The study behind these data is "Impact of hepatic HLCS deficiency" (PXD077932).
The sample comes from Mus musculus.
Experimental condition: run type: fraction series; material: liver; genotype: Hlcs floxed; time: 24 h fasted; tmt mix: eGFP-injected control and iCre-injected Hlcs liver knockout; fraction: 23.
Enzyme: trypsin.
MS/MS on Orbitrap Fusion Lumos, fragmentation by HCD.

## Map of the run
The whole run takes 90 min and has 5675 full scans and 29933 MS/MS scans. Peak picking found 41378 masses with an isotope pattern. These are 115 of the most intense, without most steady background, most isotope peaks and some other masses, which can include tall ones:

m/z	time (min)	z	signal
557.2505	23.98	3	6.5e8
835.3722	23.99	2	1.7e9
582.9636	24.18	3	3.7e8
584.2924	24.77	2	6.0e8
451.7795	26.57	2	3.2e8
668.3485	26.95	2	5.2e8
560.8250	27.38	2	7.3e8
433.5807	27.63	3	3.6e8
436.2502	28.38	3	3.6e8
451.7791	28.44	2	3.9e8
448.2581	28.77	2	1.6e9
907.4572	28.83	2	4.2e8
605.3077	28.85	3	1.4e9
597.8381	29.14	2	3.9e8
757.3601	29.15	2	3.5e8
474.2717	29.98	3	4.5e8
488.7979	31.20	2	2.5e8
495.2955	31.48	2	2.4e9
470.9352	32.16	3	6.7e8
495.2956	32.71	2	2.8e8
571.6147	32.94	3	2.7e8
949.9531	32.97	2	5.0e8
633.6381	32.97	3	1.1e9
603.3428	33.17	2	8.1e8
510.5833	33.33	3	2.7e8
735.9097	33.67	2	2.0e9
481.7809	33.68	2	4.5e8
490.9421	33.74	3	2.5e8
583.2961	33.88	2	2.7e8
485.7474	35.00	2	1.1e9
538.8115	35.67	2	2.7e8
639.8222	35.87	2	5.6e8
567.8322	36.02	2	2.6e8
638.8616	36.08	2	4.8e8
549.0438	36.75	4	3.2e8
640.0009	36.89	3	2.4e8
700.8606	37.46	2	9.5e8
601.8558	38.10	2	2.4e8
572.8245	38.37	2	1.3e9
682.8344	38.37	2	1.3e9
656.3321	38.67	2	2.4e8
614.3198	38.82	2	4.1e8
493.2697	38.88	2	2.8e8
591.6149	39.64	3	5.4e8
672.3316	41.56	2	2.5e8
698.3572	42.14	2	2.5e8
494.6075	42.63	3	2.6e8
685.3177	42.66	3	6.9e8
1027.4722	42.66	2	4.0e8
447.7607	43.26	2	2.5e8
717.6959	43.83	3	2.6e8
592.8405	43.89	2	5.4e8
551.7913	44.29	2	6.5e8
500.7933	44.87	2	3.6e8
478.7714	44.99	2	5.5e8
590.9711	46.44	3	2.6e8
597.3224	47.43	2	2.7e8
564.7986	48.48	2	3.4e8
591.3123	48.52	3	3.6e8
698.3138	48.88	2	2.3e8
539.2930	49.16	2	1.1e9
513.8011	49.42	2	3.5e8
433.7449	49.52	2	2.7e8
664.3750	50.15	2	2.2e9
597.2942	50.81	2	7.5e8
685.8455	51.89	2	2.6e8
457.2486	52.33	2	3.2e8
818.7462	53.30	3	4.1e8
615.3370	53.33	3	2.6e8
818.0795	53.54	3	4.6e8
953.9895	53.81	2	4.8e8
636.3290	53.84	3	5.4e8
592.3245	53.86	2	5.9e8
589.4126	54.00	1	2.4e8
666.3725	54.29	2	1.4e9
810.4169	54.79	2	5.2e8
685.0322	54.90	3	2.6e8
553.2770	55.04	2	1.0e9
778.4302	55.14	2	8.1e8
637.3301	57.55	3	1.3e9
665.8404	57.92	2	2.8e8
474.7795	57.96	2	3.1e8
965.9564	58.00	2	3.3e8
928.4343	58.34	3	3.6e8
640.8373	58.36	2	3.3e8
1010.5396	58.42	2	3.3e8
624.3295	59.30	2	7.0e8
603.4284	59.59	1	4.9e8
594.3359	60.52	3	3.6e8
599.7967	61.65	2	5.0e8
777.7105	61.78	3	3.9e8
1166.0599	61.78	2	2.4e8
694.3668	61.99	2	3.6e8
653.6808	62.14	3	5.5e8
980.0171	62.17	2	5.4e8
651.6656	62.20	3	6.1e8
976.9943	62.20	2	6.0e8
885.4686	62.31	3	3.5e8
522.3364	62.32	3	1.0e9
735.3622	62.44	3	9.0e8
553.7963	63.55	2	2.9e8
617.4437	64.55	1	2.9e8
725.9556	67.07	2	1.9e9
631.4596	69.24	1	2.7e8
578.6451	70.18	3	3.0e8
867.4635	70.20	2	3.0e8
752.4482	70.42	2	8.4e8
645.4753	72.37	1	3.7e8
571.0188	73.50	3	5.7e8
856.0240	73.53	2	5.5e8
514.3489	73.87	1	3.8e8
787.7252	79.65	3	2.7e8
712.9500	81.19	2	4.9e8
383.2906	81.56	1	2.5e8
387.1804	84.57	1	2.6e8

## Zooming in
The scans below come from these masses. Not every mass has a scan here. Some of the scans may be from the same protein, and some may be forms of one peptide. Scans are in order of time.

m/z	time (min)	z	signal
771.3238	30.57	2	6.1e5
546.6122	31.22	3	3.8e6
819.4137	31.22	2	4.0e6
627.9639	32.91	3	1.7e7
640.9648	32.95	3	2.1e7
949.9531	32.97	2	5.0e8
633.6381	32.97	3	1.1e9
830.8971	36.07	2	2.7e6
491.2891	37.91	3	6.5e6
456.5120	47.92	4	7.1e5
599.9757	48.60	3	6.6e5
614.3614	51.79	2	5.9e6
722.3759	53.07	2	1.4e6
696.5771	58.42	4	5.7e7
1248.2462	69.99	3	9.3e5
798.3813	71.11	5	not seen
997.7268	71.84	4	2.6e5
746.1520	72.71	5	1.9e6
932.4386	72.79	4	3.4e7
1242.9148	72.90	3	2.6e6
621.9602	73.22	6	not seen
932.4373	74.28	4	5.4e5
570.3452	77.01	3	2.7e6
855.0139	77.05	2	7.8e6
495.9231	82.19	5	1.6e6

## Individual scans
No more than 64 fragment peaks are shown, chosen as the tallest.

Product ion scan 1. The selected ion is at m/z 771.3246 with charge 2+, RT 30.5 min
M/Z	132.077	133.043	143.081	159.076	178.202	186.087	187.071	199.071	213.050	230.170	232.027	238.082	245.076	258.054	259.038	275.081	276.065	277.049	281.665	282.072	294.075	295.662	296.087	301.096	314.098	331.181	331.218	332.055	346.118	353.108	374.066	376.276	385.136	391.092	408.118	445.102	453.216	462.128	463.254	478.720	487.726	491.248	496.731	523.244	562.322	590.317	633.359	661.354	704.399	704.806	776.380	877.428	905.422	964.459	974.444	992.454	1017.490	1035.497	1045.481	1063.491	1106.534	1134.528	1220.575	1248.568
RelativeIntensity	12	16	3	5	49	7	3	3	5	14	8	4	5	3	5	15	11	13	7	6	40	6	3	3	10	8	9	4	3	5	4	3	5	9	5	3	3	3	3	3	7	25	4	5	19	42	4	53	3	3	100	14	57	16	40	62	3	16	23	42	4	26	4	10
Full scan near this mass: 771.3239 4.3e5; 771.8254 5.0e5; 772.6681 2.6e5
Marked peaks: 294.075 (y(2) +C(cam)D); 408.118 (y(3) +N); 331.218 (b(1) +(tmt)-T); 491.248 (b(2) +C(cam)); 590.317 (b(3) +V); 661.354 (b(4) +A); 776.380 (b(5) +D); 905.422 (b(6) +E); 992.454 (b(7) +S); 1063.491 (b(8) +A); 1134.528 (b(9) +A); 1248.568 (b(10) +N); 276.065 (y(2)-H2O); 391.092 (y(3)-NH3); 462.128 (y(4)-NH3); 974.444 (b(7)-H2O); 1045.481 (b(8)-H2O); 463.254 (a(2)); 562.322 (a(3)); 633.359 (a(4)); 877.428 (a(6)); 964.459 (a(7)); 1035.497 (a(8)); 1106.534 (a(9)); 1220.575 (a(10)); 143.081 (int AA); 159.076 (int SA); 186.087 (int AN); 187.071 (int AD); 245.076 (int DE); 275.081 (int NC(cam)); 346.118 (int ANC(cam)); 133.043 (imm. C(cam)); 230.170 (intact tag)
Best hit: (tmt)-TC(cam)VADESAANC(cam)D
P(correct): 0.99
Protein: Albumin (Alb, P07724)

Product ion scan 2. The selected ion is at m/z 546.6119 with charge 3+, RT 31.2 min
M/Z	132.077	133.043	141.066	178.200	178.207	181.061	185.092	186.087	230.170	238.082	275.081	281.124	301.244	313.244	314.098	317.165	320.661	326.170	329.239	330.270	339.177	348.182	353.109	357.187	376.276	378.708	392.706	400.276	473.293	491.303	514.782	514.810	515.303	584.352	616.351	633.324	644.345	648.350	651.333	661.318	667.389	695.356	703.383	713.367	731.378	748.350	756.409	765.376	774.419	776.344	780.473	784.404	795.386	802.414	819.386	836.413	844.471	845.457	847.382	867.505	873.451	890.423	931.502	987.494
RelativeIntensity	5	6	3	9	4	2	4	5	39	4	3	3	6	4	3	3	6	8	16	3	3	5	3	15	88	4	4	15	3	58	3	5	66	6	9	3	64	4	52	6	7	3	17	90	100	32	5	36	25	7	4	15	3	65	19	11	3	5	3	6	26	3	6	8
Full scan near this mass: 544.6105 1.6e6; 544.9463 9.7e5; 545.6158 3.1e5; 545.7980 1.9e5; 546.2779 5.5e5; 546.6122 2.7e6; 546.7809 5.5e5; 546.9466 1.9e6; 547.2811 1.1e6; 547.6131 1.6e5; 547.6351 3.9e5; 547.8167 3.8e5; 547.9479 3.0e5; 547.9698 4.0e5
Marked peaks: 376.276 (y(1) +K(tmt)); 491.303 (y(2) +D); 651.333 (y(3) +C(cam)); 326.170 (y(3)++); 765.376 (y(4) +N); 836.413 (y(5) +A); 329.239 (b(1) +(tmt)-V); 400.276 (b(2) +A); 515.303 (b(3) +D); 644.345 (b(4) +E); 731.378 (b(5) +S); 802.414 (b(6) +A); 873.451 (b(7) +A); 987.494 (b(8) +N); 473.293 (y(2)-H2O); 633.324 (y(3)-H2O); 317.165 (y(3)-H2O++); 748.350 (y(4)-NH3); 819.386 (y(5)-NH3); 890.423 (y(6)-NH3); 713.367 (b(5)-H2O); 784.404 (b(6)-H2O); 301.244 (a(1)); 616.351 (a(4)); 703.383 (a(5)); 774.419 (a(6)); 845.457 (a(7)); 186.087 (int AN); 275.081 (int NC(cam)); 133.043 (imm. C(cam)); 230.170 (intact tag)
Best hit: (tmt)-VADESAANC(cam)DK(tmt)
P(correct): 0.99
Protein: Albumin (Alb, P07724)

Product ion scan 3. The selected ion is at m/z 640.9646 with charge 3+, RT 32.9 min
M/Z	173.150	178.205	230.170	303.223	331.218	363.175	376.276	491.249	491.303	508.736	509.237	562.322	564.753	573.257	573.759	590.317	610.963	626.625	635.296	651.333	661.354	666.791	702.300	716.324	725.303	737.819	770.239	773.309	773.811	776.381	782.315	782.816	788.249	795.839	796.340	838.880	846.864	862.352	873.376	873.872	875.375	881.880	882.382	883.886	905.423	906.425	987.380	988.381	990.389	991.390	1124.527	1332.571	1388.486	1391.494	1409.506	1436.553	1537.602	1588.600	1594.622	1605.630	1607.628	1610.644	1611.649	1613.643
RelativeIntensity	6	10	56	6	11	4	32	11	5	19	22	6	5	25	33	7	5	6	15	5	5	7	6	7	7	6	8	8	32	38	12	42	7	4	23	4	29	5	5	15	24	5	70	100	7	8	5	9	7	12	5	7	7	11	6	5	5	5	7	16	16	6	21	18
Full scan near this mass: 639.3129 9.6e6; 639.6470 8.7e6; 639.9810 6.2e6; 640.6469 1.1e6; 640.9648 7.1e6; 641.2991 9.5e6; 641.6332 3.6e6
Marked peaks: nothing assigned
Best hit: no peptide assigned

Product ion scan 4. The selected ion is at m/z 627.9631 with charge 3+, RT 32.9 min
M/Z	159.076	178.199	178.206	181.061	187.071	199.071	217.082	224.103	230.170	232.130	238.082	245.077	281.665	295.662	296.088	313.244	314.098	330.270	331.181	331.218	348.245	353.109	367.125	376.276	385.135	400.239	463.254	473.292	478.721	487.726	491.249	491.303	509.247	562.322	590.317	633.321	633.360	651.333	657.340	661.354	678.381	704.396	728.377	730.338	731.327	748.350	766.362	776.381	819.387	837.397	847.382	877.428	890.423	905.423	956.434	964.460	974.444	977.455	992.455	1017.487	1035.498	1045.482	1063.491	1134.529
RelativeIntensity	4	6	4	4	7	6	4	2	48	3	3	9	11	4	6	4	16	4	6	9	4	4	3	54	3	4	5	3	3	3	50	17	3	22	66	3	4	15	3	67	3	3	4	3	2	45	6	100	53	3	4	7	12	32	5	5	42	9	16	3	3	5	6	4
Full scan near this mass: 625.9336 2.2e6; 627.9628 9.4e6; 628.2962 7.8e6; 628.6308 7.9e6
Relative to scan 2, the neutral mass is about 244.05 Da heavier. Recurring here: scan 2's y(1), y(2) and y(3).
Marked peaks: 376.276 (y(1) +K(tmt)); 491.303 (y(2) +D); 651.333 (y(3) +C(cam)); 748.350 (y(4) +N(-nh3)); 819.387 (y(5) +A); 890.423 (y(6) +A); 977.455 (y(7) +S); 331.218 (b(1) +(tmt)-T); 491.249 (b(2) +C(cam)); 590.317 (b(3) +V); 661.354 (b(4) +A); 776.381 (b(5) +D); 905.423 (b(6) +E); 992.455 (b(7) +S); 1063.491 (b(8) +A); 1134.529 (b(9) +A); 473.292 (y(2)-H2O); 633.321 (y(3)-H2O); 730.338 (y(4)-H2O); 731.327 (y(4)-NH3); 974.444 (b(7)-H2O); 1045.482 (b(8)-H2O); 463.254 (a(2)); 562.322 (a(3)); 633.360 (a(4)); 877.428 (a(6)); 964.460 (a(7)); 1035.498 (a(8)); 159.076 (int SA); 187.071 (int AD); 199.071 (int ES-H2O); 217.082 (int ES); 245.077 (int DE); 230.170 (intact tag)
Best hit: (tmt)-TC(cam)VADESAAN(-nh3)C(cam)DK(tmt)
P(correct): 0.90
Protein: Albumin (Alb, P07724)

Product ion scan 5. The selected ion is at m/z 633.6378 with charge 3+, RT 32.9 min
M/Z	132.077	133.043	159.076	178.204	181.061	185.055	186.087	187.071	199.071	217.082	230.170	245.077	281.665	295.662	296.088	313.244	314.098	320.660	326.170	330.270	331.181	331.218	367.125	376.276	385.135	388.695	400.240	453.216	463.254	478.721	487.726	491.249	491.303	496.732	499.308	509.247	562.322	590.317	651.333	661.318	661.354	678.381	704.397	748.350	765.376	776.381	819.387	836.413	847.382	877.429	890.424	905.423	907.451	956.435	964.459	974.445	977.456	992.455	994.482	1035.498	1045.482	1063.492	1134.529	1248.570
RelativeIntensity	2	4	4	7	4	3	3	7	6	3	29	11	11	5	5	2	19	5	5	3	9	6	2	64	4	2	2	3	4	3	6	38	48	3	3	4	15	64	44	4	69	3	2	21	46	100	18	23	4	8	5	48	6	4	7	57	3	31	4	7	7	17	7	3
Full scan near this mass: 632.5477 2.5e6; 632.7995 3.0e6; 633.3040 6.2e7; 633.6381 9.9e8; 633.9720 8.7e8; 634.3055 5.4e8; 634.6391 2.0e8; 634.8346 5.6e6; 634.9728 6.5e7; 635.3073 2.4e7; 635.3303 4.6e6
Against scan 4, this peptide measures about 17.02 Da heavier. The peaks in common include that scan's b(5), b(6), b(7), b(8), b(9), y(1), y(2) and y(3). Moved by the same mass: that scan's y(4) to 765.376, y(5) to 836.413, y(6) to 907.451, y(7) to 994.482.
Marked peaks: 376.276 (y(1) +K(tmt)); 491.303 (y(2) +D); 651.333 (y(3) +C(cam)); 326.170 (y(3)++); 765.376 (y(4) +N); 836.413 (y(5) +A); 907.451 (y(6) +A); 994.482 (y(7) +S); 331.218 (b(1) +(tmt)-T); 491.249 (b(2) +C(cam)); 590.317 (b(3) +V); 661.354 (b(4) +A); 776.381 (b(5) +D); 905.423 (b(6) +E); 992.455 (b(7) +S); 1063.492 (b(8) +A); 1134.529 (b(9) +A); 1248.570 (b(10) +N); 748.350 (y(4)-NH3); 819.387 (y(5)-NH3); 890.424 (y(6)-NH3); 977.456 (y(7)-NH3); 974.445 (b(7)-H2O); 1045.482 (b(8)-H2O); 463.254 (a(2)); 562.322 (a(3)); 877.429 (a(6)); 964.459 (a(7)); 1035.498 (a(8)); 159.076 (int SA); 186.087 (int AN); 187.071 (int AD); 199.071 (int ES-H2O); 217.082 (int ES); 245.077 (int DE); 133.043 (imm. C(cam)); 230.170 (intact tag)
Best hit: (tmt)-TC(cam)VADESAANC(cam)DK(tmt)
P(correct): 0.99
Protein: Albumin (Alb, P07724)

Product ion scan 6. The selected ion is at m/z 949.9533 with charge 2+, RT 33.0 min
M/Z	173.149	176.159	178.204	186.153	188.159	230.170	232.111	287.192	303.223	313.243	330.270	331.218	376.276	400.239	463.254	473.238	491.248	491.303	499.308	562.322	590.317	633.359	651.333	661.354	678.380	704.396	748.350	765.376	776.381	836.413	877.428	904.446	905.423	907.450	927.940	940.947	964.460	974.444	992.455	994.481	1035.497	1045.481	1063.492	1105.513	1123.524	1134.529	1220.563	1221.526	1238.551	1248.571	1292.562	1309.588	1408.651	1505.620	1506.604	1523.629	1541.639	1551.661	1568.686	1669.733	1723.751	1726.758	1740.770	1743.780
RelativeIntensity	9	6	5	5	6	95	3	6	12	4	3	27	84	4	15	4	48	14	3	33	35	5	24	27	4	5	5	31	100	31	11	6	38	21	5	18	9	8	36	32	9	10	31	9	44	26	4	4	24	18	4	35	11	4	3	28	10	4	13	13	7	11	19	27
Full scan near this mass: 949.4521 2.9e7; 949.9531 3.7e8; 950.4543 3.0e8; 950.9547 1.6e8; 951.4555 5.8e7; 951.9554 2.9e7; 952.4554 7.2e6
Same neutral mass as scan 5, at another charge and at about the same time. Shared peaks include scan 5's b(10), y(1), y(2), y(3), y(4), y(5), y(6) and y(7).
Marked peaks: 376.276 (y(1) +K(tmt)); 491.303 (y(2) +D); 651.333 (y(3) +C(cam)); 765.376 (y(4) +N); 836.413 (y(5) +A); 907.450 (y(6) +A); 994.481 (y(7) +S); 1123.524 (y(8) +E); 1238.551 (y(9) +D); 1309.588 (y(10) +A); 1408.651 (y(11) +V); 1568.686 (y(12) +C(cam)); 331.218 (b(1) +(tmt)-T); 491.248 (b(2) +C(cam)); 590.317 (b(3) +V); 661.354 (b(4) +A); 776.381 (b(5) +D); 905.423 (b(6) +E); 992.455 (b(7) +S); 1063.492 (b(8) +A); 1134.529 (b(9) +A); 1248.571 (b(10) +N); 1523.629 (b(12) +C(cam)D); 748.350 (y(4)-NH3); 1105.513 (y(8)-H2O); 1221.526 (y(9)-NH3); 1292.562 (y(10)-NH3); 1551.661 (y(12)-NH3); 473.238 (b(2)-H2O); 974.444 (b(7)-H2O); 1045.481 (b(8)-H2O); 1505.620 (b(12)-H2O); 1506.604 (b(12)-NH3); 303.223 (a(1)); 463.254 (a(2)); 562.322 (a(3)); 633.359 (a(4)); 877.428 (a(6)); 964.460 (a(7)); 1035.497 (a(8)); 940.947 (precursor-H2O++); 230.170 (intact tag)
Best hit: (tmt)-TC(cam)VADESAANC(cam)DK(tmt)
P(correct): 0.99
Protein: Albumin (Alb, P07724)

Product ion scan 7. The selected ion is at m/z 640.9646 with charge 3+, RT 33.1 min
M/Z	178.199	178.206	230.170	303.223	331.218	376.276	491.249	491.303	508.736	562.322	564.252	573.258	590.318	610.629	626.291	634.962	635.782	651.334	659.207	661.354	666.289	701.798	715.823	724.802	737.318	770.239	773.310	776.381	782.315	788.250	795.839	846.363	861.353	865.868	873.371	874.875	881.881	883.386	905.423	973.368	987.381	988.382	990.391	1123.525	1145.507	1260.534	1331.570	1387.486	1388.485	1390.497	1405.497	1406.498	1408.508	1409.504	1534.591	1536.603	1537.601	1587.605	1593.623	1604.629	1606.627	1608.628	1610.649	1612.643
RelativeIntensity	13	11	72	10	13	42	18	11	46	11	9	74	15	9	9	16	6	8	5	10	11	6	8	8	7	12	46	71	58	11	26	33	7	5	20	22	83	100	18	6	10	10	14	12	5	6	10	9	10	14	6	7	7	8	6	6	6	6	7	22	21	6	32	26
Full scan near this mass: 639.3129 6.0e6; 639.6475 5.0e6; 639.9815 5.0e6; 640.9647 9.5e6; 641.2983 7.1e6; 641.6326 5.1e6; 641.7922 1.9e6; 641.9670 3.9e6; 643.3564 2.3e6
Marked peaks: nothing assigned
Best hit: no peptide assigned

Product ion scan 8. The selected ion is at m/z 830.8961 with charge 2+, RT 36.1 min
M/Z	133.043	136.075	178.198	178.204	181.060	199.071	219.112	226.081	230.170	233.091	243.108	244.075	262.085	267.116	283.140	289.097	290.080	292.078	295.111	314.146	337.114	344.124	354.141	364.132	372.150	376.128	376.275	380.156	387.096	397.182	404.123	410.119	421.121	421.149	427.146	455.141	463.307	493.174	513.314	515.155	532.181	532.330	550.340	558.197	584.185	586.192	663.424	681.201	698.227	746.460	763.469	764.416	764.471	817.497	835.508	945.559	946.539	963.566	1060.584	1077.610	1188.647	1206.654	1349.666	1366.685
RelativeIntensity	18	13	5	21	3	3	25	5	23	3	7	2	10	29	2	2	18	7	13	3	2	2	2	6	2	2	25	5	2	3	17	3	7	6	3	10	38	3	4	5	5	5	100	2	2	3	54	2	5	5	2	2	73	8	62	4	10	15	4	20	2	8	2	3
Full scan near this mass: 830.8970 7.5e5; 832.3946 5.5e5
Marked peaks: 376.275 (y(1) +K(tmt)); 463.307 (y(2) +S); 550.340 (y(3) +S); 663.424 (y(4) +I); 764.471 (y(5) +T); 835.508 (y(6) +A); 963.566 (y(7) +Q); 1077.610 (y(8) +N); 1206.654 (y(9) +E); 1366.685 (y(10) +C(cam)); 295.111 (b(2) +YM); 455.141 (b(3) +C(cam)); 584.185 (b(4) +E); 698.227 (b(5) +N); 532.330 (y(3)-H2O); 746.460 (y(5)-H2O); 817.497 (y(6)-H2O); 945.559 (y(7)-H2O); 946.539 (y(7)-NH3); 1060.584 (y(8)-NH3); 1188.647 (y(9)-H2O); 1349.666 (y(10)-NH3); 681.201 (b(5)-NH3); 267.116 (a(2)); 427.146 (a(3)); 243.108 (int NQ); 262.085 (int C(cam)E-CO); 290.080 (int C(cam)E); 292.078 (int MC(cam)); 314.146 (int NQA); 354.141 (int ENQ-H2O); 372.150 (int ENQ); 404.123 (int C(cam)EN); 421.121 (int MC(cam)E); 532.181 (int C(cam)ENQ); 133.043 (imm. C(cam)); 136.075 (imm. Y); 230.170 (intact tag)
Best hit: YMC(cam)ENQATISSK(tmt)
P(correct): 0.99
Protein: Albumin (Alb, P07724)

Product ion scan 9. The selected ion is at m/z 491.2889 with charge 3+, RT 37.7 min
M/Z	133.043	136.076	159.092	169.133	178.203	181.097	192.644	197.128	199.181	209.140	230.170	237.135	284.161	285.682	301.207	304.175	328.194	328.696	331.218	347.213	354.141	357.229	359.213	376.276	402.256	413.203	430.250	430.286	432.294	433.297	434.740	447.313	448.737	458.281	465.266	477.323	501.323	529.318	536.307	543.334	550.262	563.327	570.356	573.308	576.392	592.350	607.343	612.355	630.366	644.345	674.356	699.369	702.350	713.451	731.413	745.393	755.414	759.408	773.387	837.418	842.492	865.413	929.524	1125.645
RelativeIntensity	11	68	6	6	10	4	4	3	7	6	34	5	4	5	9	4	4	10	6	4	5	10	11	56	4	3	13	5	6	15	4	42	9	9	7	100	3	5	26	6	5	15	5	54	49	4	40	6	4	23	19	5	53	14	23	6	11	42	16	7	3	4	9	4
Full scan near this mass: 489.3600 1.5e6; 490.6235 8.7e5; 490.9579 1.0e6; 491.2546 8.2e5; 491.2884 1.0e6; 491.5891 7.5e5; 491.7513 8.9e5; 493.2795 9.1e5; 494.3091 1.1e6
Marked peaks: nothing assigned
Best hit: no reliable match

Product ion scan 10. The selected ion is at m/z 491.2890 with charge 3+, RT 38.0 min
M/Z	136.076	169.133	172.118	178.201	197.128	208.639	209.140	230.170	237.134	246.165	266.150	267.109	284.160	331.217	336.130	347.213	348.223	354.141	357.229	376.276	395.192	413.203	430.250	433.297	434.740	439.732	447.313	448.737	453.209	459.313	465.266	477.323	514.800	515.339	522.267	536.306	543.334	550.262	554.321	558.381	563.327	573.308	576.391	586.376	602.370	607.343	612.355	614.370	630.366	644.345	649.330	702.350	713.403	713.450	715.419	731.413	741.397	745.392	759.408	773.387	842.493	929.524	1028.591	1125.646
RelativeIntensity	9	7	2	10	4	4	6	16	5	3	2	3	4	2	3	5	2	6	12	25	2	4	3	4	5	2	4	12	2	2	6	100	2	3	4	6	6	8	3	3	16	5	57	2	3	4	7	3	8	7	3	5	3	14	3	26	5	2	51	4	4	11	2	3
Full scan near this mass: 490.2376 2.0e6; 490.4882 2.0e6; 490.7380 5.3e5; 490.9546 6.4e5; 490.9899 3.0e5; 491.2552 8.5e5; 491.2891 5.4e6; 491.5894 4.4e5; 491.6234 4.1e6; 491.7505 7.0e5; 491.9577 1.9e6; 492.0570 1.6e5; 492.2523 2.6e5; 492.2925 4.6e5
Marked peaks: nothing assigned
Best hit: no reliable match

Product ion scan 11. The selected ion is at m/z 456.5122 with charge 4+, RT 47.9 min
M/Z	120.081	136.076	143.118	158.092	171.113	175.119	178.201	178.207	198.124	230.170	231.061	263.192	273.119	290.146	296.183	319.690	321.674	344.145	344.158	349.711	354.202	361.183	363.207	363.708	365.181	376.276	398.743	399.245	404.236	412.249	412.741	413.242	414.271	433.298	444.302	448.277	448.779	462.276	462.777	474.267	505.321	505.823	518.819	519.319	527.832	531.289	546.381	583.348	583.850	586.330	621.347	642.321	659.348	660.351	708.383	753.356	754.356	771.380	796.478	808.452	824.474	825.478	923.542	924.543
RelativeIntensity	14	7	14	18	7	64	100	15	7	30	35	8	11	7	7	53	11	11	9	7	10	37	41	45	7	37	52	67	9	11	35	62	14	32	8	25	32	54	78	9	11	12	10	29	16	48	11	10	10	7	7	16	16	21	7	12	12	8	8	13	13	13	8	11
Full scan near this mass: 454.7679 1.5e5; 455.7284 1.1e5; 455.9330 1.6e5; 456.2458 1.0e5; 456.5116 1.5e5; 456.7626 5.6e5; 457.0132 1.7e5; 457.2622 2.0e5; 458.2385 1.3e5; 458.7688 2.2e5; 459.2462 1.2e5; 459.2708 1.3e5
Marked peaks: 175.119 (y(1) +R); 290.146 (y(2) +D); 361.183 (y(3) +A); 474.267 (y(4) +L); 531.289 (y(5) +G); 659.348 (y(6) +Q); 319.690 (b(5)++); 363.207 (b(6)++ +S); 824.474 (b(7) +V); 412.741 (b(7)++); 923.542 (b(8) +V); 462.276 (b(8)++); 518.819 (b(9)++ +L); 158.092 (y(1)-NH3); 273.119 (y(2)-NH3); 344.158 (y(3)-NH3); 642.321 (y(6)-NH3); 296.183 (b(2)-NH3); 621.347 (b(5)-NH3); 708.383 (b(6)-NH3); 354.202 (b(6)-H2O++); 796.478 (a(7)); 825.478 (b(7) iso1)
Best hit: RRPLDSVVLQQGLADR
P(correct): 0.99
Protein: Mitochondrial chaperone BCS1 (Bcs1l, Q9CZP5)

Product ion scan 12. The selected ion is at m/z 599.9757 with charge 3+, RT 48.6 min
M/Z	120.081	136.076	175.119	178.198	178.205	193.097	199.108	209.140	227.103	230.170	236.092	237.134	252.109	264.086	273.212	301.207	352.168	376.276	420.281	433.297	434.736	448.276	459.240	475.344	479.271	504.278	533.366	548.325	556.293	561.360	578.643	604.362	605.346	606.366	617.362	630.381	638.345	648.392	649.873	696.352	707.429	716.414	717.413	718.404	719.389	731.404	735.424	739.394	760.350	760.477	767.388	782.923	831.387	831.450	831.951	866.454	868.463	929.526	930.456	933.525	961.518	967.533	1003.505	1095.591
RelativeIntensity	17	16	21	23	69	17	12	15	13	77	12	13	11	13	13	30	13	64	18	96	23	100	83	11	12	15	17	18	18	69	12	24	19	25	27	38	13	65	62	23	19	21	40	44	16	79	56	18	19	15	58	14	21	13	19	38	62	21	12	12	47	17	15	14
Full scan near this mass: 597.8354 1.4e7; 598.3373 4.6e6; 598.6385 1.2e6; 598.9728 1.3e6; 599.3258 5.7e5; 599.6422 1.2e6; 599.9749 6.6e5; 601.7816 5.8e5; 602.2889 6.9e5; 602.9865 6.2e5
Marked peaks: 175.119 (y(1) +R); 504.278 (y(4) +ESL); 617.362 (y(5) +I); 731.404 (y(6) +N); 868.463 (y(7) +H); 434.736 (y(7)++); 967.533 (y(8) +V); 1095.591 (y(10) +GA); 459.240 (b(2) +(tmt)-ND); 556.293 (b(3) +P); 760.350 (b(5) +M(ox)G); 831.387 (b(6) +A); 930.456 (b(7) +V); 696.352 (b(5)-CH4SO); 767.388 (b(6)-CH4SO); 866.454 (b(7)-CH4SO); 578.643 (precursor-CH4SO+++); 230.170 (intact tag)
Best hit: (tmt)-NDPM(ox)GAVHNIESLR
P(correct): 0.99
Protein: Mitochondrial chaperone BCS1 (Bcs1l, Q9CZP5)

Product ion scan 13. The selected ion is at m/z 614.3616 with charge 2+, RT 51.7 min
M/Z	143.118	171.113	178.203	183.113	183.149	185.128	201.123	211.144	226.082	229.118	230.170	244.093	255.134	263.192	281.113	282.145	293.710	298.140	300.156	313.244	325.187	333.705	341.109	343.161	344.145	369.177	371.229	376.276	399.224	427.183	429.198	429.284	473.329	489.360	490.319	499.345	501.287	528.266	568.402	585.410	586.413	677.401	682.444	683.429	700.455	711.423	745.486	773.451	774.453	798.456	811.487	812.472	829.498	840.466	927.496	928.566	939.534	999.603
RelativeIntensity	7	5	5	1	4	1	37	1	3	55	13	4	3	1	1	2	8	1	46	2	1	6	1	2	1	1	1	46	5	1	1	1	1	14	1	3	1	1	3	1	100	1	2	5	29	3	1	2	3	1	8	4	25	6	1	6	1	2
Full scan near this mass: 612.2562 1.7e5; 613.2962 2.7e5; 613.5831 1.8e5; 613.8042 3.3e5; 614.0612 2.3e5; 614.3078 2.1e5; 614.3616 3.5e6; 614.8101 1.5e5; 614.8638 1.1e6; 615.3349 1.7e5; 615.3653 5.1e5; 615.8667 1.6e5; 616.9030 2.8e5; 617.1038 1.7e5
Marked peaks: 376.276 (y(1) +K(tmt)); 489.360 (y(2) +I); 586.413 (y(3) +P); 700.455 (y(4) +N); 829.498 (y(5) +E); 928.566 (y(6) +V); 999.603 (y(7) +A); 229.118 (b(2) +DL); 300.156 (b(3) +A); 399.224 (b(4) +V); 528.266 (b(5) +E); 568.402 (y(3)-H2O); 682.444 (y(4)-H2O); 683.429 (y(4)-NH3); 811.487 (y(5)-H2O); 812.472 (y(5)-NH3); 282.145 (b(3)-H2O); 201.123 (a(2)); 371.229 (a(4)); 143.118 (int AV-CO); 171.113 (int AV); 183.149 (int PI-CO); 185.128 (int LA); 211.144 (int PI); 226.082 (int EN-H2O); 244.093 (int EN); 325.187 (int NPI); 343.161 (int VEN); 230.170 (intact tag)
Best hit: DLAVENPIK(tmt)
P(correct): 0.99
Protein: Mitochondrial chaperone BCS1 (Bcs1l, Q9CZP5)

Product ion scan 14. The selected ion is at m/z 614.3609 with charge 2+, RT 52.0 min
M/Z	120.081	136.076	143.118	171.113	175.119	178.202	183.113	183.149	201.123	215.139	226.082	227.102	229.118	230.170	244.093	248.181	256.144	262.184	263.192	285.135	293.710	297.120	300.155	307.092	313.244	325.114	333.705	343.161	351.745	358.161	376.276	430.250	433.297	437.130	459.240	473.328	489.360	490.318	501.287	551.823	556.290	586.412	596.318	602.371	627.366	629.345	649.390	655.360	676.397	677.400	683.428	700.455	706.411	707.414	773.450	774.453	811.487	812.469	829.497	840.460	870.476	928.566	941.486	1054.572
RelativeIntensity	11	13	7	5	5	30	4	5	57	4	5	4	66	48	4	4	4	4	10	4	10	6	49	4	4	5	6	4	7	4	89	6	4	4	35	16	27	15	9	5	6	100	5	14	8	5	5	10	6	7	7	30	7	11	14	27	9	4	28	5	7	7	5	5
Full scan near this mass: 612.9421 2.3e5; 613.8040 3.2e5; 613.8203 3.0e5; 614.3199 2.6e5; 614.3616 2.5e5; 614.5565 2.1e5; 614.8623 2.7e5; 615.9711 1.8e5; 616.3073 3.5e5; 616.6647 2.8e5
Same precursor as scan 13 and at about the same time. The peaks in common include scan 13's b(2), b(3), y(1), y(2), y(3), y(4), y(5) and y(6).
Marked peaks: 376.276 (y(1) +K(tmt)); 489.360 (y(2) +I); 586.412 (y(3) +P); 700.455 (y(4) +N); 829.497 (y(5) +E); 928.566 (y(6) +V); 229.118 (b(2) +DL); 300.155 (b(3) +A); 683.428 (y(4)-NH3); 811.487 (y(5)-H2O); 812.469 (y(5)-NH3); 201.123 (a(2)); 143.118 (int AV-CO); 171.113 (int AV); 226.082 (int EN-H2O); 244.093 (int EN); 343.161 (int VEN); 230.170 (intact tag)
Best hit: DLAVENPIK(tmt)
P(correct): 0.99
Protein: Mitochondrial chaperone BCS1 (Bcs1l, Q9CZP5)

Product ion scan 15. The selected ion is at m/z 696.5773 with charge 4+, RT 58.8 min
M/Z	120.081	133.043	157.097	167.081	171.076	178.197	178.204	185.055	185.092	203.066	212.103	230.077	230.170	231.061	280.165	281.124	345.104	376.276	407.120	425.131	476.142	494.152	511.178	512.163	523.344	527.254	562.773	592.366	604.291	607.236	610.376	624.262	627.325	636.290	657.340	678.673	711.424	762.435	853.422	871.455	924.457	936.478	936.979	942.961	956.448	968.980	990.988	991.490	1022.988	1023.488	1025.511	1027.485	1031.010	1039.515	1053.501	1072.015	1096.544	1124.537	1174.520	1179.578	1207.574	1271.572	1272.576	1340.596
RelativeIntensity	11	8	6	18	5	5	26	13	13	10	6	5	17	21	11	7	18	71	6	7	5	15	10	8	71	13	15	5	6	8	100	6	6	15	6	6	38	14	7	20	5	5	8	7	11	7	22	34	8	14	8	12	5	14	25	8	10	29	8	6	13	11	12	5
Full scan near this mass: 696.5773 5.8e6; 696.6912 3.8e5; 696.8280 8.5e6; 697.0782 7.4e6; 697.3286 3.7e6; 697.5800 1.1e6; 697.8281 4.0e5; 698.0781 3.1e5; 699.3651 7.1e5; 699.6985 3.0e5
Marked peaks: 376.276 (y(1) +K(tmt)); 523.344 (y(2) +F); 610.376 (y(3) +S); 711.424 (y(4) +T); 871.455 (y(5) +C(cam)); 1022.988 (y(15)++); 231.061 (b(2) +DD); 345.104 (b(3) +N); 592.366 (y(3)-H2O); 1272.576 (y(9)-NH3); 990.988 (y(15)-CH4SO++); 425.131 (b(4)-NH3); 511.178 (b(5)-H2O); 512.163 (b(5)-NH3); 624.262 (b(6)-H2O); 203.066 (a(2)); 157.097 (int PS-CO); 167.081 (int PS-H2O); 185.092 (int PS); 212.103 (int NP); 230.077 (int DN); 627.325 (int PPFER); 120.081 (imm. F); 133.043 (imm. C(cam)); 230.170 (intact tag); 991.490 (y(15)-CH4SO++ iso1); 1023.488 (y(15)++ iso1)
Best hit: DDNPSLPPFERPEAEAM(ox)C(cam)TSFK(tmt)
P(correct): 0.80
Next best: anything else, probability 0.20
Protein: Albumin (Alb, P07724), if the peptide is right

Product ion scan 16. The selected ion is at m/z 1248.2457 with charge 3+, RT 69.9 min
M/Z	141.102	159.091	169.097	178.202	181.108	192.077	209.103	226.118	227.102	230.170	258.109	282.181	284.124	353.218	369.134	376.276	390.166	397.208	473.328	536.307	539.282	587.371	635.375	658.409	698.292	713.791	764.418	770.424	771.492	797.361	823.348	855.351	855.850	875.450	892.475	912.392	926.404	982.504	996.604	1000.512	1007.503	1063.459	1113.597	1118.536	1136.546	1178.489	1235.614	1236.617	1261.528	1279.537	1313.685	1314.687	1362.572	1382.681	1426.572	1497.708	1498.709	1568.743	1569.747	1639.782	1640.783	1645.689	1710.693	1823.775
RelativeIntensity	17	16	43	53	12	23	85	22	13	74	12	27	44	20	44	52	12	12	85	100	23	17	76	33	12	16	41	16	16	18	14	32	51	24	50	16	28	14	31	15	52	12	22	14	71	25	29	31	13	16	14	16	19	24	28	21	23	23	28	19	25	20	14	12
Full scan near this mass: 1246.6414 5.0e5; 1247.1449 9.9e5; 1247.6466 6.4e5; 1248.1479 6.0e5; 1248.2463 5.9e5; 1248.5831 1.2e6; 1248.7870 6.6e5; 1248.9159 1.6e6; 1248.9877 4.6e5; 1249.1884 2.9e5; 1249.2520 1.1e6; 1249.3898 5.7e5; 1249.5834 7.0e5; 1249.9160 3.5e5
Marked peaks: 376.276 (y(1) +K(tmt)); 536.307 (y(2) +C(cam)); 635.375 (y(3) +V); 764.418 (y(4) +E); 892.475 (y(5) +Q); 1007.503 (y(6) +D); 1136.546 (y(7) +E); 1235.614 (y(8) +V); 1382.681 (y(9) +F); 1497.708 (y(10) +D); 1568.743 (y(11) +A); 1639.782 (y(12) +A); 209.103 (b(2) +AH); 369.134 (b(3) +C(cam)); 698.292 (b(6) +LSE); 797.361 (b(7) +V); 926.404 (b(8) +E); 1063.459 (b(9) +H); 1178.489 (b(10) +D); 1279.537 (b(11) +T); 1426.572 (b(12) +M(ox)); 713.791 (b(12)++); 855.351 (b(15)++ +PAD); 875.450 (y(5)-NH3); 1118.536 (y(7)-H2O); 1261.528 (b(11)-H2O); 1362.572 (b(12)-CH4SO); 1645.689 (b(15)-CH4SO); 181.108 (a(2)); 141.102 (int PA-CO); 169.097 (int PA); 258.109 (int QE); 282.181 (int LPA); 284.124 (int PAD); 353.218 (int PAIA); 397.208 (int PADL); 539.282 (int PAIAAD); 230.170 (intact tag); 855.850 (b(15)++ iso1); 1236.617 (y(8) iso1); 1498.709 (y(10) iso1); 1569.747 (y(11) iso1); 1640.783 (y(12) iso1)
Best hit: AHC(cam)LSEVEHDTM(ox)PADLPAIAADFVEDQEVC(cam)K(tmt)
P(correct): 0.99
Protein: Albumin (Alb, P07724)

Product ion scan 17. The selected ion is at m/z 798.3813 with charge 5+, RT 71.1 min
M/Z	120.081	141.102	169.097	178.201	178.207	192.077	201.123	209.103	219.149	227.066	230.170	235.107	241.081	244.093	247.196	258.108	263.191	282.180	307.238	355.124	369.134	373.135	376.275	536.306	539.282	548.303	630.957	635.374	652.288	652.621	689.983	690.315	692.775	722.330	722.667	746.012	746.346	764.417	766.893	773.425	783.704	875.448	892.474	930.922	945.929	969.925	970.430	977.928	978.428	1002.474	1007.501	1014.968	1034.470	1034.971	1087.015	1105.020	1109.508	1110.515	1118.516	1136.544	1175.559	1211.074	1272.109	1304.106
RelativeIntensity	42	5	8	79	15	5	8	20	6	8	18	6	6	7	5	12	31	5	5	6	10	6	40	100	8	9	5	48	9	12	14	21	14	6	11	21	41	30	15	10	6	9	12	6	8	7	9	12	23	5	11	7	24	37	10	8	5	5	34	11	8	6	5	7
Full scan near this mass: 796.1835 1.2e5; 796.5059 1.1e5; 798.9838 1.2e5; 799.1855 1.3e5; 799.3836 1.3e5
Marked peaks: 376.275 (y(1) +K(tmt)); 536.306 (y(2) +C(cam)); 635.374 (y(3) +V); 764.417 (y(4) +E); 892.474 (y(5) +Q); 1007.501 (y(6) +D); 1136.544 (y(7) +E); 977.928 (b(15)++); 652.288 (b(15)+++); 1034.470 (b(16)++ +L); 689.983 (b(16)+++); 722.330 (b(17)+++ +P); 1118.516 (b(18)++ +A); 746.012 (b(18)+++); 783.704 (b(19)+++ +I); 875.448 (y(5)-NH3); 1109.508 (b(18)-H2O++); 141.102 (int PA-CO); 169.097 (int PA); 201.123 (int LS); 244.093 (int DQ); 258.108 (int QE); 282.180 (int LPA); 355.124 (int EDQ-H2O); 373.135 (int EDQ); 539.282 (int PAIAAD); 120.081 (imm. F); 230.170 (intact tag); 652.621 (b(15)+++ iso1); 690.315 (b(16)+++ iso1); 722.667 (b(17)+++ iso1); 746.346 (b(18)+++ iso1); 978.428 (b(15)++ iso1); 1034.971 (b(16)++ iso1)
Best hit: (tmt)-AHC(cam)LSEVEHDTM(diox)PADLPAIAADFVEDQEVC(cam)K(tmt)
P(correct): 0.35
Next best: anything else, probability 0.65
Protein: Albumin (Alb, P07724), if the peptide is right

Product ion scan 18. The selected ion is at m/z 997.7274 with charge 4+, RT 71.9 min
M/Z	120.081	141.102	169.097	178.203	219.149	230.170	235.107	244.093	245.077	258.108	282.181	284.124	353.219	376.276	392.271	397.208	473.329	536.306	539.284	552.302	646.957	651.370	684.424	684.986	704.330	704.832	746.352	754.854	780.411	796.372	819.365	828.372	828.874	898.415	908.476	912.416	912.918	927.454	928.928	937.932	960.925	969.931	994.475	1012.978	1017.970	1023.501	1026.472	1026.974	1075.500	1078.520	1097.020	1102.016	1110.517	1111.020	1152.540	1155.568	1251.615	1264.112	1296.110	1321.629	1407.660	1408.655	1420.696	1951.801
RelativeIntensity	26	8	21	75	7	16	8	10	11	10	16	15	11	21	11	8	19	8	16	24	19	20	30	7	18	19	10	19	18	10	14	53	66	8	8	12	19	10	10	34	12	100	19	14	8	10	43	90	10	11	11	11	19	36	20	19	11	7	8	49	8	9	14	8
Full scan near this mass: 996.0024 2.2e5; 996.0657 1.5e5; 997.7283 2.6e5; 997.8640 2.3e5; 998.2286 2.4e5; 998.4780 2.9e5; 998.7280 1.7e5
Marked peaks: 376.276 (y(1) +K(tmt)); 536.306 (y(2) +C(cam)); 927.454 (b(6)); 1155.568 (b(8) +VE); 1407.660 (b(10) +HD); 704.330 (b(10)++); 754.854 (b(11)++ +T); 994.475 (b(25)+++); 1075.500 (b(27)+++ +DQ); 1408.655 (y(23)-NH3++); 120.081 (imm. F); 230.170 (intact tag); 704.832 (b(10)++ iso1)
Best hit: (tmt)-AHC(cam)LSEVEHDTM(diox)PADLPAIAADFVEDQEVC(cam)K(tmt)
P(correct): 0.30
Next best: anything else, probability 0.70
Protein: Albumin (Alb, P07724), if the peptide is right

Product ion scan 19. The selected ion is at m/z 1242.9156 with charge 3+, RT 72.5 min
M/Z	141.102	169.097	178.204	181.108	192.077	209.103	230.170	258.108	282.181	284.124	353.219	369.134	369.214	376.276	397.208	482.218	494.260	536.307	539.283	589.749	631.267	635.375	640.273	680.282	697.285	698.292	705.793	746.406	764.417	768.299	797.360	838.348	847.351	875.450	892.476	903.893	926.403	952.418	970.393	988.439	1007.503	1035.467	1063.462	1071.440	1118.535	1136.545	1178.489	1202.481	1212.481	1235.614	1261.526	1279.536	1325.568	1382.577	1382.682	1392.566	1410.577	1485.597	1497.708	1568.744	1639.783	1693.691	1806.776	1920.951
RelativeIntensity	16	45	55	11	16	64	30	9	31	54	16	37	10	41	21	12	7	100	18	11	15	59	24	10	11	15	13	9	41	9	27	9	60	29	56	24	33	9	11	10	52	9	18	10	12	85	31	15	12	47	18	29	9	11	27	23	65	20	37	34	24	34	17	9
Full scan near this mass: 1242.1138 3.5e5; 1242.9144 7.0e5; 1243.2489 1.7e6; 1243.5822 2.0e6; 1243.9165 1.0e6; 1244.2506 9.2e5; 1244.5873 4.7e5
Relative to scan 16, this peptide measures about 15.99 Da lighter. Recurring here: scan 16's y(5), y(6), y(7), y(8), y(9), y(10), y(11) and y(12). Shifted by that mass, divided by the ion's charge: that scan's b(12) to 1410.577, b(12)++ to 705.793, b(15)++ to 847.351.
Marked peaks: 376.276 (y(1) +K(tmt)); 536.307 (y(2) +C(cam)); 635.375 (y(3) +V); 764.417 (y(4) +E); 892.476 (y(5) +Q); 1007.503 (y(6) +D); 1136.545 (y(7) +E); 1235.614 (y(8) +V); 1382.682 (y(9) +F); 1497.708 (y(10) +D); 1568.744 (y(11) +A); 1639.783 (y(12) +A); 1920.951 (y(15) +PAI); 209.103 (b(2) +AH); 369.134 (b(3) +C(cam)); 482.218 (b(4) +L); 698.292 (b(6) +SE); 797.360 (b(7) +V); 926.403 (b(8) +E); 1063.462 (b(9) +H); 1178.489 (b(10) +D); 589.749 (b(10)++); 1279.536 (b(11) +T); 640.273 (b(11)++); 1410.577 (b(12) +M); 705.793 (b(12)++); 1693.691 (b(15) +PAD); 847.351 (b(15)++); 1806.776 (b(16) +L); 903.893 (b(16)++); 952.418 (b(17)++ +P); 746.406 (y(4)-H2O); 875.450 (y(5)-NH3); 1118.535 (y(7)-H2O); 680.282 (b(6)-H2O); 1261.526 (b(11)-H2O); 631.267 (b(11)-H2O++); 1392.566 (b(12)-H2O); 838.348 (b(15)-H2O++); 1035.467 (b(19)-H2O++); 181.108 (a(2)); 1382.577 (a(12)); 141.102 (int PA-CO); 169.097 (int PA); 258.108 (int QE); 282.181 (int LPA); 284.124 (int PAD); 353.219 (int PAIA); 397.208 (int PADL); 494.260 (int PADLP); 539.283 (int PAIAAD); 230.170 (intact tag)
Best hit: AHC(cam)LSEVEHDTMPADLPAIAADFVEDQEVC(cam)K(tmt)
P(correct): 0.99
Protein: Albumin (Alb, P07724)

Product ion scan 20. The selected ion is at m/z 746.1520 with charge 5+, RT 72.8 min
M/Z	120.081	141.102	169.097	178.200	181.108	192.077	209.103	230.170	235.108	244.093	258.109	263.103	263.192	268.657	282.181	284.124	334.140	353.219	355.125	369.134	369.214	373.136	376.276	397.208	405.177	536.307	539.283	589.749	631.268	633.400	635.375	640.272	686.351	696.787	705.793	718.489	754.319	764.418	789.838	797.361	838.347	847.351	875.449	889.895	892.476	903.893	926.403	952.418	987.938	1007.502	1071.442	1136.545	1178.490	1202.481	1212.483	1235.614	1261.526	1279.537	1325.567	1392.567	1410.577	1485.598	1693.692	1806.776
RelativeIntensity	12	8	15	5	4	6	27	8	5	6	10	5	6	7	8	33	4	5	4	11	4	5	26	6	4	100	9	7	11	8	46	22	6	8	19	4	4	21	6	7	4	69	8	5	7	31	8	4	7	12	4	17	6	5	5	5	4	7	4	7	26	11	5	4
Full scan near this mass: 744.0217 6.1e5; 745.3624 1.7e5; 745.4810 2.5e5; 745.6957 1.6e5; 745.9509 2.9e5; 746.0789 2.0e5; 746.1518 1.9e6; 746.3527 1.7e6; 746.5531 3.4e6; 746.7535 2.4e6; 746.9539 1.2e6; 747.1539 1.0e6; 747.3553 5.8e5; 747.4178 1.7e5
Same neutral mass as scan 19, at another charge and at about the same time. The peaks in common include scan 19's y(1), y(2), y(3), y(4), y(5), y(6), y(7) and y(8).
Marked peaks: 376.276 (y(1) +K(tmt)); 536.307 (y(2) +C(cam)); 268.657 (y(2)++); 635.375 (y(3) +V); 764.418 (y(4) +E); 892.476 (y(5) +Q); 1007.502 (y(6) +D); 1136.545 (y(7) +E); 1235.614 (y(8) +V); 209.103 (b(2) +AH); 369.134 (b(3) +C(cam)); 797.361 (b(7)); 926.403 (b(8) +E); 1178.490 (b(10) +HD); 589.749 (b(10)++); 1279.537 (b(11) +T); 640.272 (b(11)++); 1410.577 (b(12) +M); 705.793 (b(12)++); 754.319 (b(13)++ +P); 789.838 (b(14)++ +A); 1693.692 (b(15) +D); 847.351 (b(15)++); 1806.776 (b(16) +L); 903.893 (b(16)++); 952.418 (b(17)++ +P); 987.938 (b(18)++ +A); 875.449 (y(5)-NH3); 1261.526 (b(11)-H2O); 631.268 (b(11)-H2O++); 1392.567 (b(12)-H2O); 696.787 (b(12)-H2O++); 838.347 (b(15)-H2O++); 181.108 (a(2)); 141.102 (int PA-CO); 169.097 (int PA); 235.108 (int DF-CO); 244.093 (int DQ); 258.109 (int QE); 263.103 (int DF); 282.181 (int LPA); 284.124 (int PAD); 334.140 (int ADF); 353.219 (int PAIA); 355.125 (int EDQ-H2O); 373.136 (int EDQ); 397.208 (int PADL); 405.177 (int AADF); 539.283 (int PAIAAD); 120.081 (imm. F); 230.170 (intact tag)
Best hit: AHC(cam)LSEVEHDTMPADLPAIAADFVEDQEVC(cam)K(tmt)
P(correct): 0.99
Protein: Albumin (Alb, P07724)

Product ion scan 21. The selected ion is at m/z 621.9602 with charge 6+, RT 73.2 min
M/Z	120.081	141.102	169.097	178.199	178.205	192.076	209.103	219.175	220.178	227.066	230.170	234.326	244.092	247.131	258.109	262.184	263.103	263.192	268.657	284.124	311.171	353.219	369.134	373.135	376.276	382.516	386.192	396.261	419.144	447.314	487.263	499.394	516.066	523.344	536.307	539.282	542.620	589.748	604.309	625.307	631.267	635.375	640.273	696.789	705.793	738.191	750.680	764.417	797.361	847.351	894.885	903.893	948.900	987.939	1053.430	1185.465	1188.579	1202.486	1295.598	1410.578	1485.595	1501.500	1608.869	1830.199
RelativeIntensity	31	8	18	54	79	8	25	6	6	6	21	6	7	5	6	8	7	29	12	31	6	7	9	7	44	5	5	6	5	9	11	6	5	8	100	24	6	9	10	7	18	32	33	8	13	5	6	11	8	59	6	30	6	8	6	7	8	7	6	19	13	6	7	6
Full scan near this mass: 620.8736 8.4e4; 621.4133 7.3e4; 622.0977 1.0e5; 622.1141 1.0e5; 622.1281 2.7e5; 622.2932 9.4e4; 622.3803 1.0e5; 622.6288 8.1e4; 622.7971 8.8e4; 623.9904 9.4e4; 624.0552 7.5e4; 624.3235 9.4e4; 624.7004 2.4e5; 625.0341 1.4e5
The same neutral mass as scan 20, at another charge and at about the same time. Recurring here: that scan's b(15)++, b(16)++, b(18)++, y(1), y(2), y(2)++, y(3) and y(4).
Marked peaks: 376.276 (y(1) +K(tmt)); 536.307 (y(2) +C(cam)); 268.657 (y(2)++); 635.375 (y(3) +V); 764.417 (y(4) +E); 209.103 (b(2) +AH); 369.134 (b(3) +C(cam)); 797.361 (b(7)); 589.748 (b(10)++ +EHD); 640.273 (b(11)++ +T); 1410.578 (b(12) +M); 705.793 (b(12)++); 847.351 (b(15)++ +PAD); 903.893 (b(16)++ +L); 987.939 (b(18)++ +PA); 631.267 (b(11)-H2O++); 696.789 (b(12)-H2O++); 894.885 (b(16)-H2O++); 141.102 (int PA-CO); 169.097 (int PA); 244.092 (int DQ); 258.109 (int QE); 263.103 (int DF); 284.124 (int PAD); 353.219 (int PAIA); 373.135 (int EDQ); 539.282 (int PAIAAD); 120.081 (imm. F); 230.170 (intact tag)
Best hit: AHC(cam)LSEVEHDTMPADLPAIAADFVEDQEVC(cam)K(tmt)
P(correct): 0.90
Protein: Albumin (Alb, P07724)

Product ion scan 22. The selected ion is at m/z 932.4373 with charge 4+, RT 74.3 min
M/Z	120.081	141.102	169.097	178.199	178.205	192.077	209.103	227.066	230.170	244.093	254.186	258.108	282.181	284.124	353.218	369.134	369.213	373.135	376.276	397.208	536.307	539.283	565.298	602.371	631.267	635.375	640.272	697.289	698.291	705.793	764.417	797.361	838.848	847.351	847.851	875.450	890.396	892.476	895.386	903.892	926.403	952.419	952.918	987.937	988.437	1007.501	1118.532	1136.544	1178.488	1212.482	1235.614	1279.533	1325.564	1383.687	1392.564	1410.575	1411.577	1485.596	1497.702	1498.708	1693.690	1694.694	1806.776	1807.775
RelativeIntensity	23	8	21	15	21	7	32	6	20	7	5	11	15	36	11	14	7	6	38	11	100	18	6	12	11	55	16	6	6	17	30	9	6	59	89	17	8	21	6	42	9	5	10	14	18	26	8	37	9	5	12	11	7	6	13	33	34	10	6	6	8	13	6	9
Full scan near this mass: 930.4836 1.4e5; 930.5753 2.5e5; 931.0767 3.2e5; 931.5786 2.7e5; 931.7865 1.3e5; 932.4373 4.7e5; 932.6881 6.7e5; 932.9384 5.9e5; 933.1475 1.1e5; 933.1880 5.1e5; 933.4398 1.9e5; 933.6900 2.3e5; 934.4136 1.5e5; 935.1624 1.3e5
Same neutral mass as scan 21, in a different charge state. Shared peaks include scan 21's b(12)++, b(15)++, b(16)++, b(18)++, y(1), y(2), y(3) and y(4).
Marked peaks: 376.276 (y(1) +K(tmt)); 536.307 (y(2) +C(cam)); 635.375 (y(3) +V); 764.417 (y(4) +E); 892.476 (y(5) +Q); 1007.501 (y(6) +D); 1136.544 (y(7) +E); 1235.614 (y(8) +V); 1497.702 (y(10) +DF); 209.103 (b(2) +AH); 369.134 (b(3) +C(cam)); 698.291 (b(6) +LSE); 797.361 (b(7) +V); 926.403 (b(8) +E); 1178.488 (b(10) +HD); 1279.533 (b(11) +T); 640.272 (b(11)++); 1410.575 (b(12) +M); 705.793 (b(12)++); 1693.690 (b(15) +PAD); 847.351 (b(15)++); 1806.776 (b(16) +L); 903.892 (b(16)++); 952.419 (b(17)++ +P); 987.937 (b(18)++ +A); 988.437 (b(27)+++); 875.450 (y(5)-NH3); 1118.532 (y(7)-H2O); 631.267 (b(11)-H2O++); 1392.564 (b(12)-H2O); 141.102 (int PA-CO); 169.097 (int PA); 244.093 (int DQ); 258.108 (int QE); 282.181 (int LPA); 284.124 (int PAD); 353.218 (int PAIA); 373.135 (int EDQ); 397.208 (int PADL); 539.283 (int PAIAAD); 565.298 (int PADLPA); 120.081 (imm. F); 230.170 (intact tag); 847.851 (b(15)++ iso1); 952.918 (b(17)++ iso1); 1411.577 (b(12) iso1); 1498.708 (y(10) iso1); 1694.694 (b(15) iso1); 1807.775 (b(16) iso1)
Best hit: AHC(cam)LSEVEHDTMPADLPAIAADFVEDQEVC(cam)K(tmt)
P(correct): 0.99
Protein: Albumin (Alb, P07724)

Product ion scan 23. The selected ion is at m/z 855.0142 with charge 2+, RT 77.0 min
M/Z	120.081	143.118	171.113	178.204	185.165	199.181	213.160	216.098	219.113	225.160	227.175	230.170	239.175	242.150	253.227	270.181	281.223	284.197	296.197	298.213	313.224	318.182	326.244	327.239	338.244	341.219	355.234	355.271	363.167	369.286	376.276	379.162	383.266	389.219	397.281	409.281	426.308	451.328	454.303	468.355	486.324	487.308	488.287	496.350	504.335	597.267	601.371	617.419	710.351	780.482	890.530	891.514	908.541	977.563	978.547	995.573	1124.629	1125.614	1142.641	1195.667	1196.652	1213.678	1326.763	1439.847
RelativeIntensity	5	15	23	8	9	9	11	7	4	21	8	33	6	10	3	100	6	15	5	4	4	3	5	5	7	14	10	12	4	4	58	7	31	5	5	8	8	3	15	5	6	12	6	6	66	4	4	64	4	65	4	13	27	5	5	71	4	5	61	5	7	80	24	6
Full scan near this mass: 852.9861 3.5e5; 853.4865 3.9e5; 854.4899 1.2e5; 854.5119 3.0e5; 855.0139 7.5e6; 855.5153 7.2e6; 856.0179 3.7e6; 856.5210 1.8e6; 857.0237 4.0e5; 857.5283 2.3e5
Marked peaks: 376.276 (y(1) +K(tmt)); 504.335 (y(2) +Q); 617.419 (y(3) +L); 780.482 (y(4) +Y); 908.541 (y(5) +Q); 995.573 (y(6) +S); 1142.641 (y(7) +F); 1213.678 (y(8) +A); 1326.763 (y(9) +I); 1439.847 (y(10) +L); 171.113 (b(2) +GL); 270.181 (b(3) +V); 383.266 (b(4) +L); 496.350 (b(5) +I); 486.324 (y(2)-H2O); 487.308 (y(2)-NH3); 891.514 (y(5)-NH3); 977.563 (y(6)-H2O); 978.547 (y(6)-NH3); 1124.629 (y(7)-H2O); 1125.614 (y(7)-NH3); 1195.667 (y(8)-H2O); 1196.652 (y(8)-NH3); 143.118 (a(2)); 355.271 (a(4)); 468.355 (a(5)); 185.165 (int LV-CO); 199.181 (int LI-CO); 213.160 (int LV); 216.098 (int SQ); 219.113 (int AF); 227.175 (int LI); 242.150 (int LQ); 298.213 (int LIA); 326.244 (int LVL); 363.167 (int FSQ); 379.162 (int SQY); 397.281 (int VLIA); 120.081 (imm. F); 230.170 (intact tag)
Best hit: GLVLIAFSQYLQK(tmt)
P(correct): 0.99
Protein: Albumin (Alb, P07724)

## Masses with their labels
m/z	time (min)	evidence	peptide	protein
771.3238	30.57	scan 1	(tmt)-TC(cam)VADESAANC(cam)D	Alb
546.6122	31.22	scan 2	(tmt)-VADESAANC(cam)DK(tmt)	Alb
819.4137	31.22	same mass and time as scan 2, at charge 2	(tmt)-VADESAANC(cam)DK(tmt)	Alb
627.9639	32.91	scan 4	(tmt)-TC(cam)VADESAAN(-nh3)C(cam)DK(tmt)	Alb
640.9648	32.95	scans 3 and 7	unknown	-
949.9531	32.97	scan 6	(tmt)-TC(cam)VADESAANC(cam)DK(tmt)	Alb
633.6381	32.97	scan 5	(tmt)-TC(cam)VADESAANC(cam)DK(tmt)	Alb
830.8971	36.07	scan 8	YMC(cam)ENQATISSK(tmt)	Alb
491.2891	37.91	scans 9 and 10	unknown	-
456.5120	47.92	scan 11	RRPLDSVVLQQGLADR	Bcs1l
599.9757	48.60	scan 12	(tmt)-NDPM(ox)GAVHNIESLR	Bcs1l
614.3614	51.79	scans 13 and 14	DLAVENPIK(tmt)	Bcs1l
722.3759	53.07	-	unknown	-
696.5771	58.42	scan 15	DDNPSLPPFERPEAEAM(ox)C(cam)TSFK(tmt) (uncertain)	Alb, if the peptide is right
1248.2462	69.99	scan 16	AHC(cam)LSEVEHDTM(ox)PADLPAIAADFVEDQEVC(cam)K(tmt)	Alb
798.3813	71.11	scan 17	(tmt)-AHC(cam)LSEVEHDTM(diox)PADLPAIAADFVEDQEVC(cam)K(tmt) (only a guess)	Alb, if the peptide is right
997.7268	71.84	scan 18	(tmt)-AHC(cam)LSEVEHDTM(diox)PADLPAIAADFVEDQEVC(cam)K(tmt) (only a guess)	Alb, if the peptide is right
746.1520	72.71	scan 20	AHC(cam)LSEVEHDTMPADLPAIAADFVEDQEVC(cam)K(tmt)	Alb
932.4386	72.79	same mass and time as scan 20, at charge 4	AHC(cam)LSEVEHDTMPADLPAIAADFVEDQEVC(cam)K(tmt)	Alb
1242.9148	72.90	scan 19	AHC(cam)LSEVEHDTMPADLPAIAADFVEDQEVC(cam)K(tmt)	Alb
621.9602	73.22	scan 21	AHC(cam)LSEVEHDTMPADLPAIAADFVEDQEVC(cam)K(tmt)	Alb
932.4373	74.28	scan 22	AHC(cam)LSEVEHDTMPADLPAIAADFVEDQEVC(cam)K(tmt)	Alb
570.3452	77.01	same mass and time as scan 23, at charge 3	GLVLIAFSQYLQK(tmt)	Alb
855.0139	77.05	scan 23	GLVLIAFSQYLQK(tmt)	Alb
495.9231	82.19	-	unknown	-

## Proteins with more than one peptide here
- Scans 1, 2, 4, 5, 6, 8, 16, 19, 20, 21, 22 and 23: 6 peptides of Albumin (Alb, P07724). These scans cover residues 45-57, 76-88, 287-298 and 311-341 of its 608 residues. Scans 15, 17 and 18 may belong here too.
- Scans 11, 12, 13 and 14: 3 peptides of Mitochondrial chaperone BCS1 (Bcs1l, Q9CZP5). These scans cover residues 185-200, 292-300 and 405-418 of its 418 residues.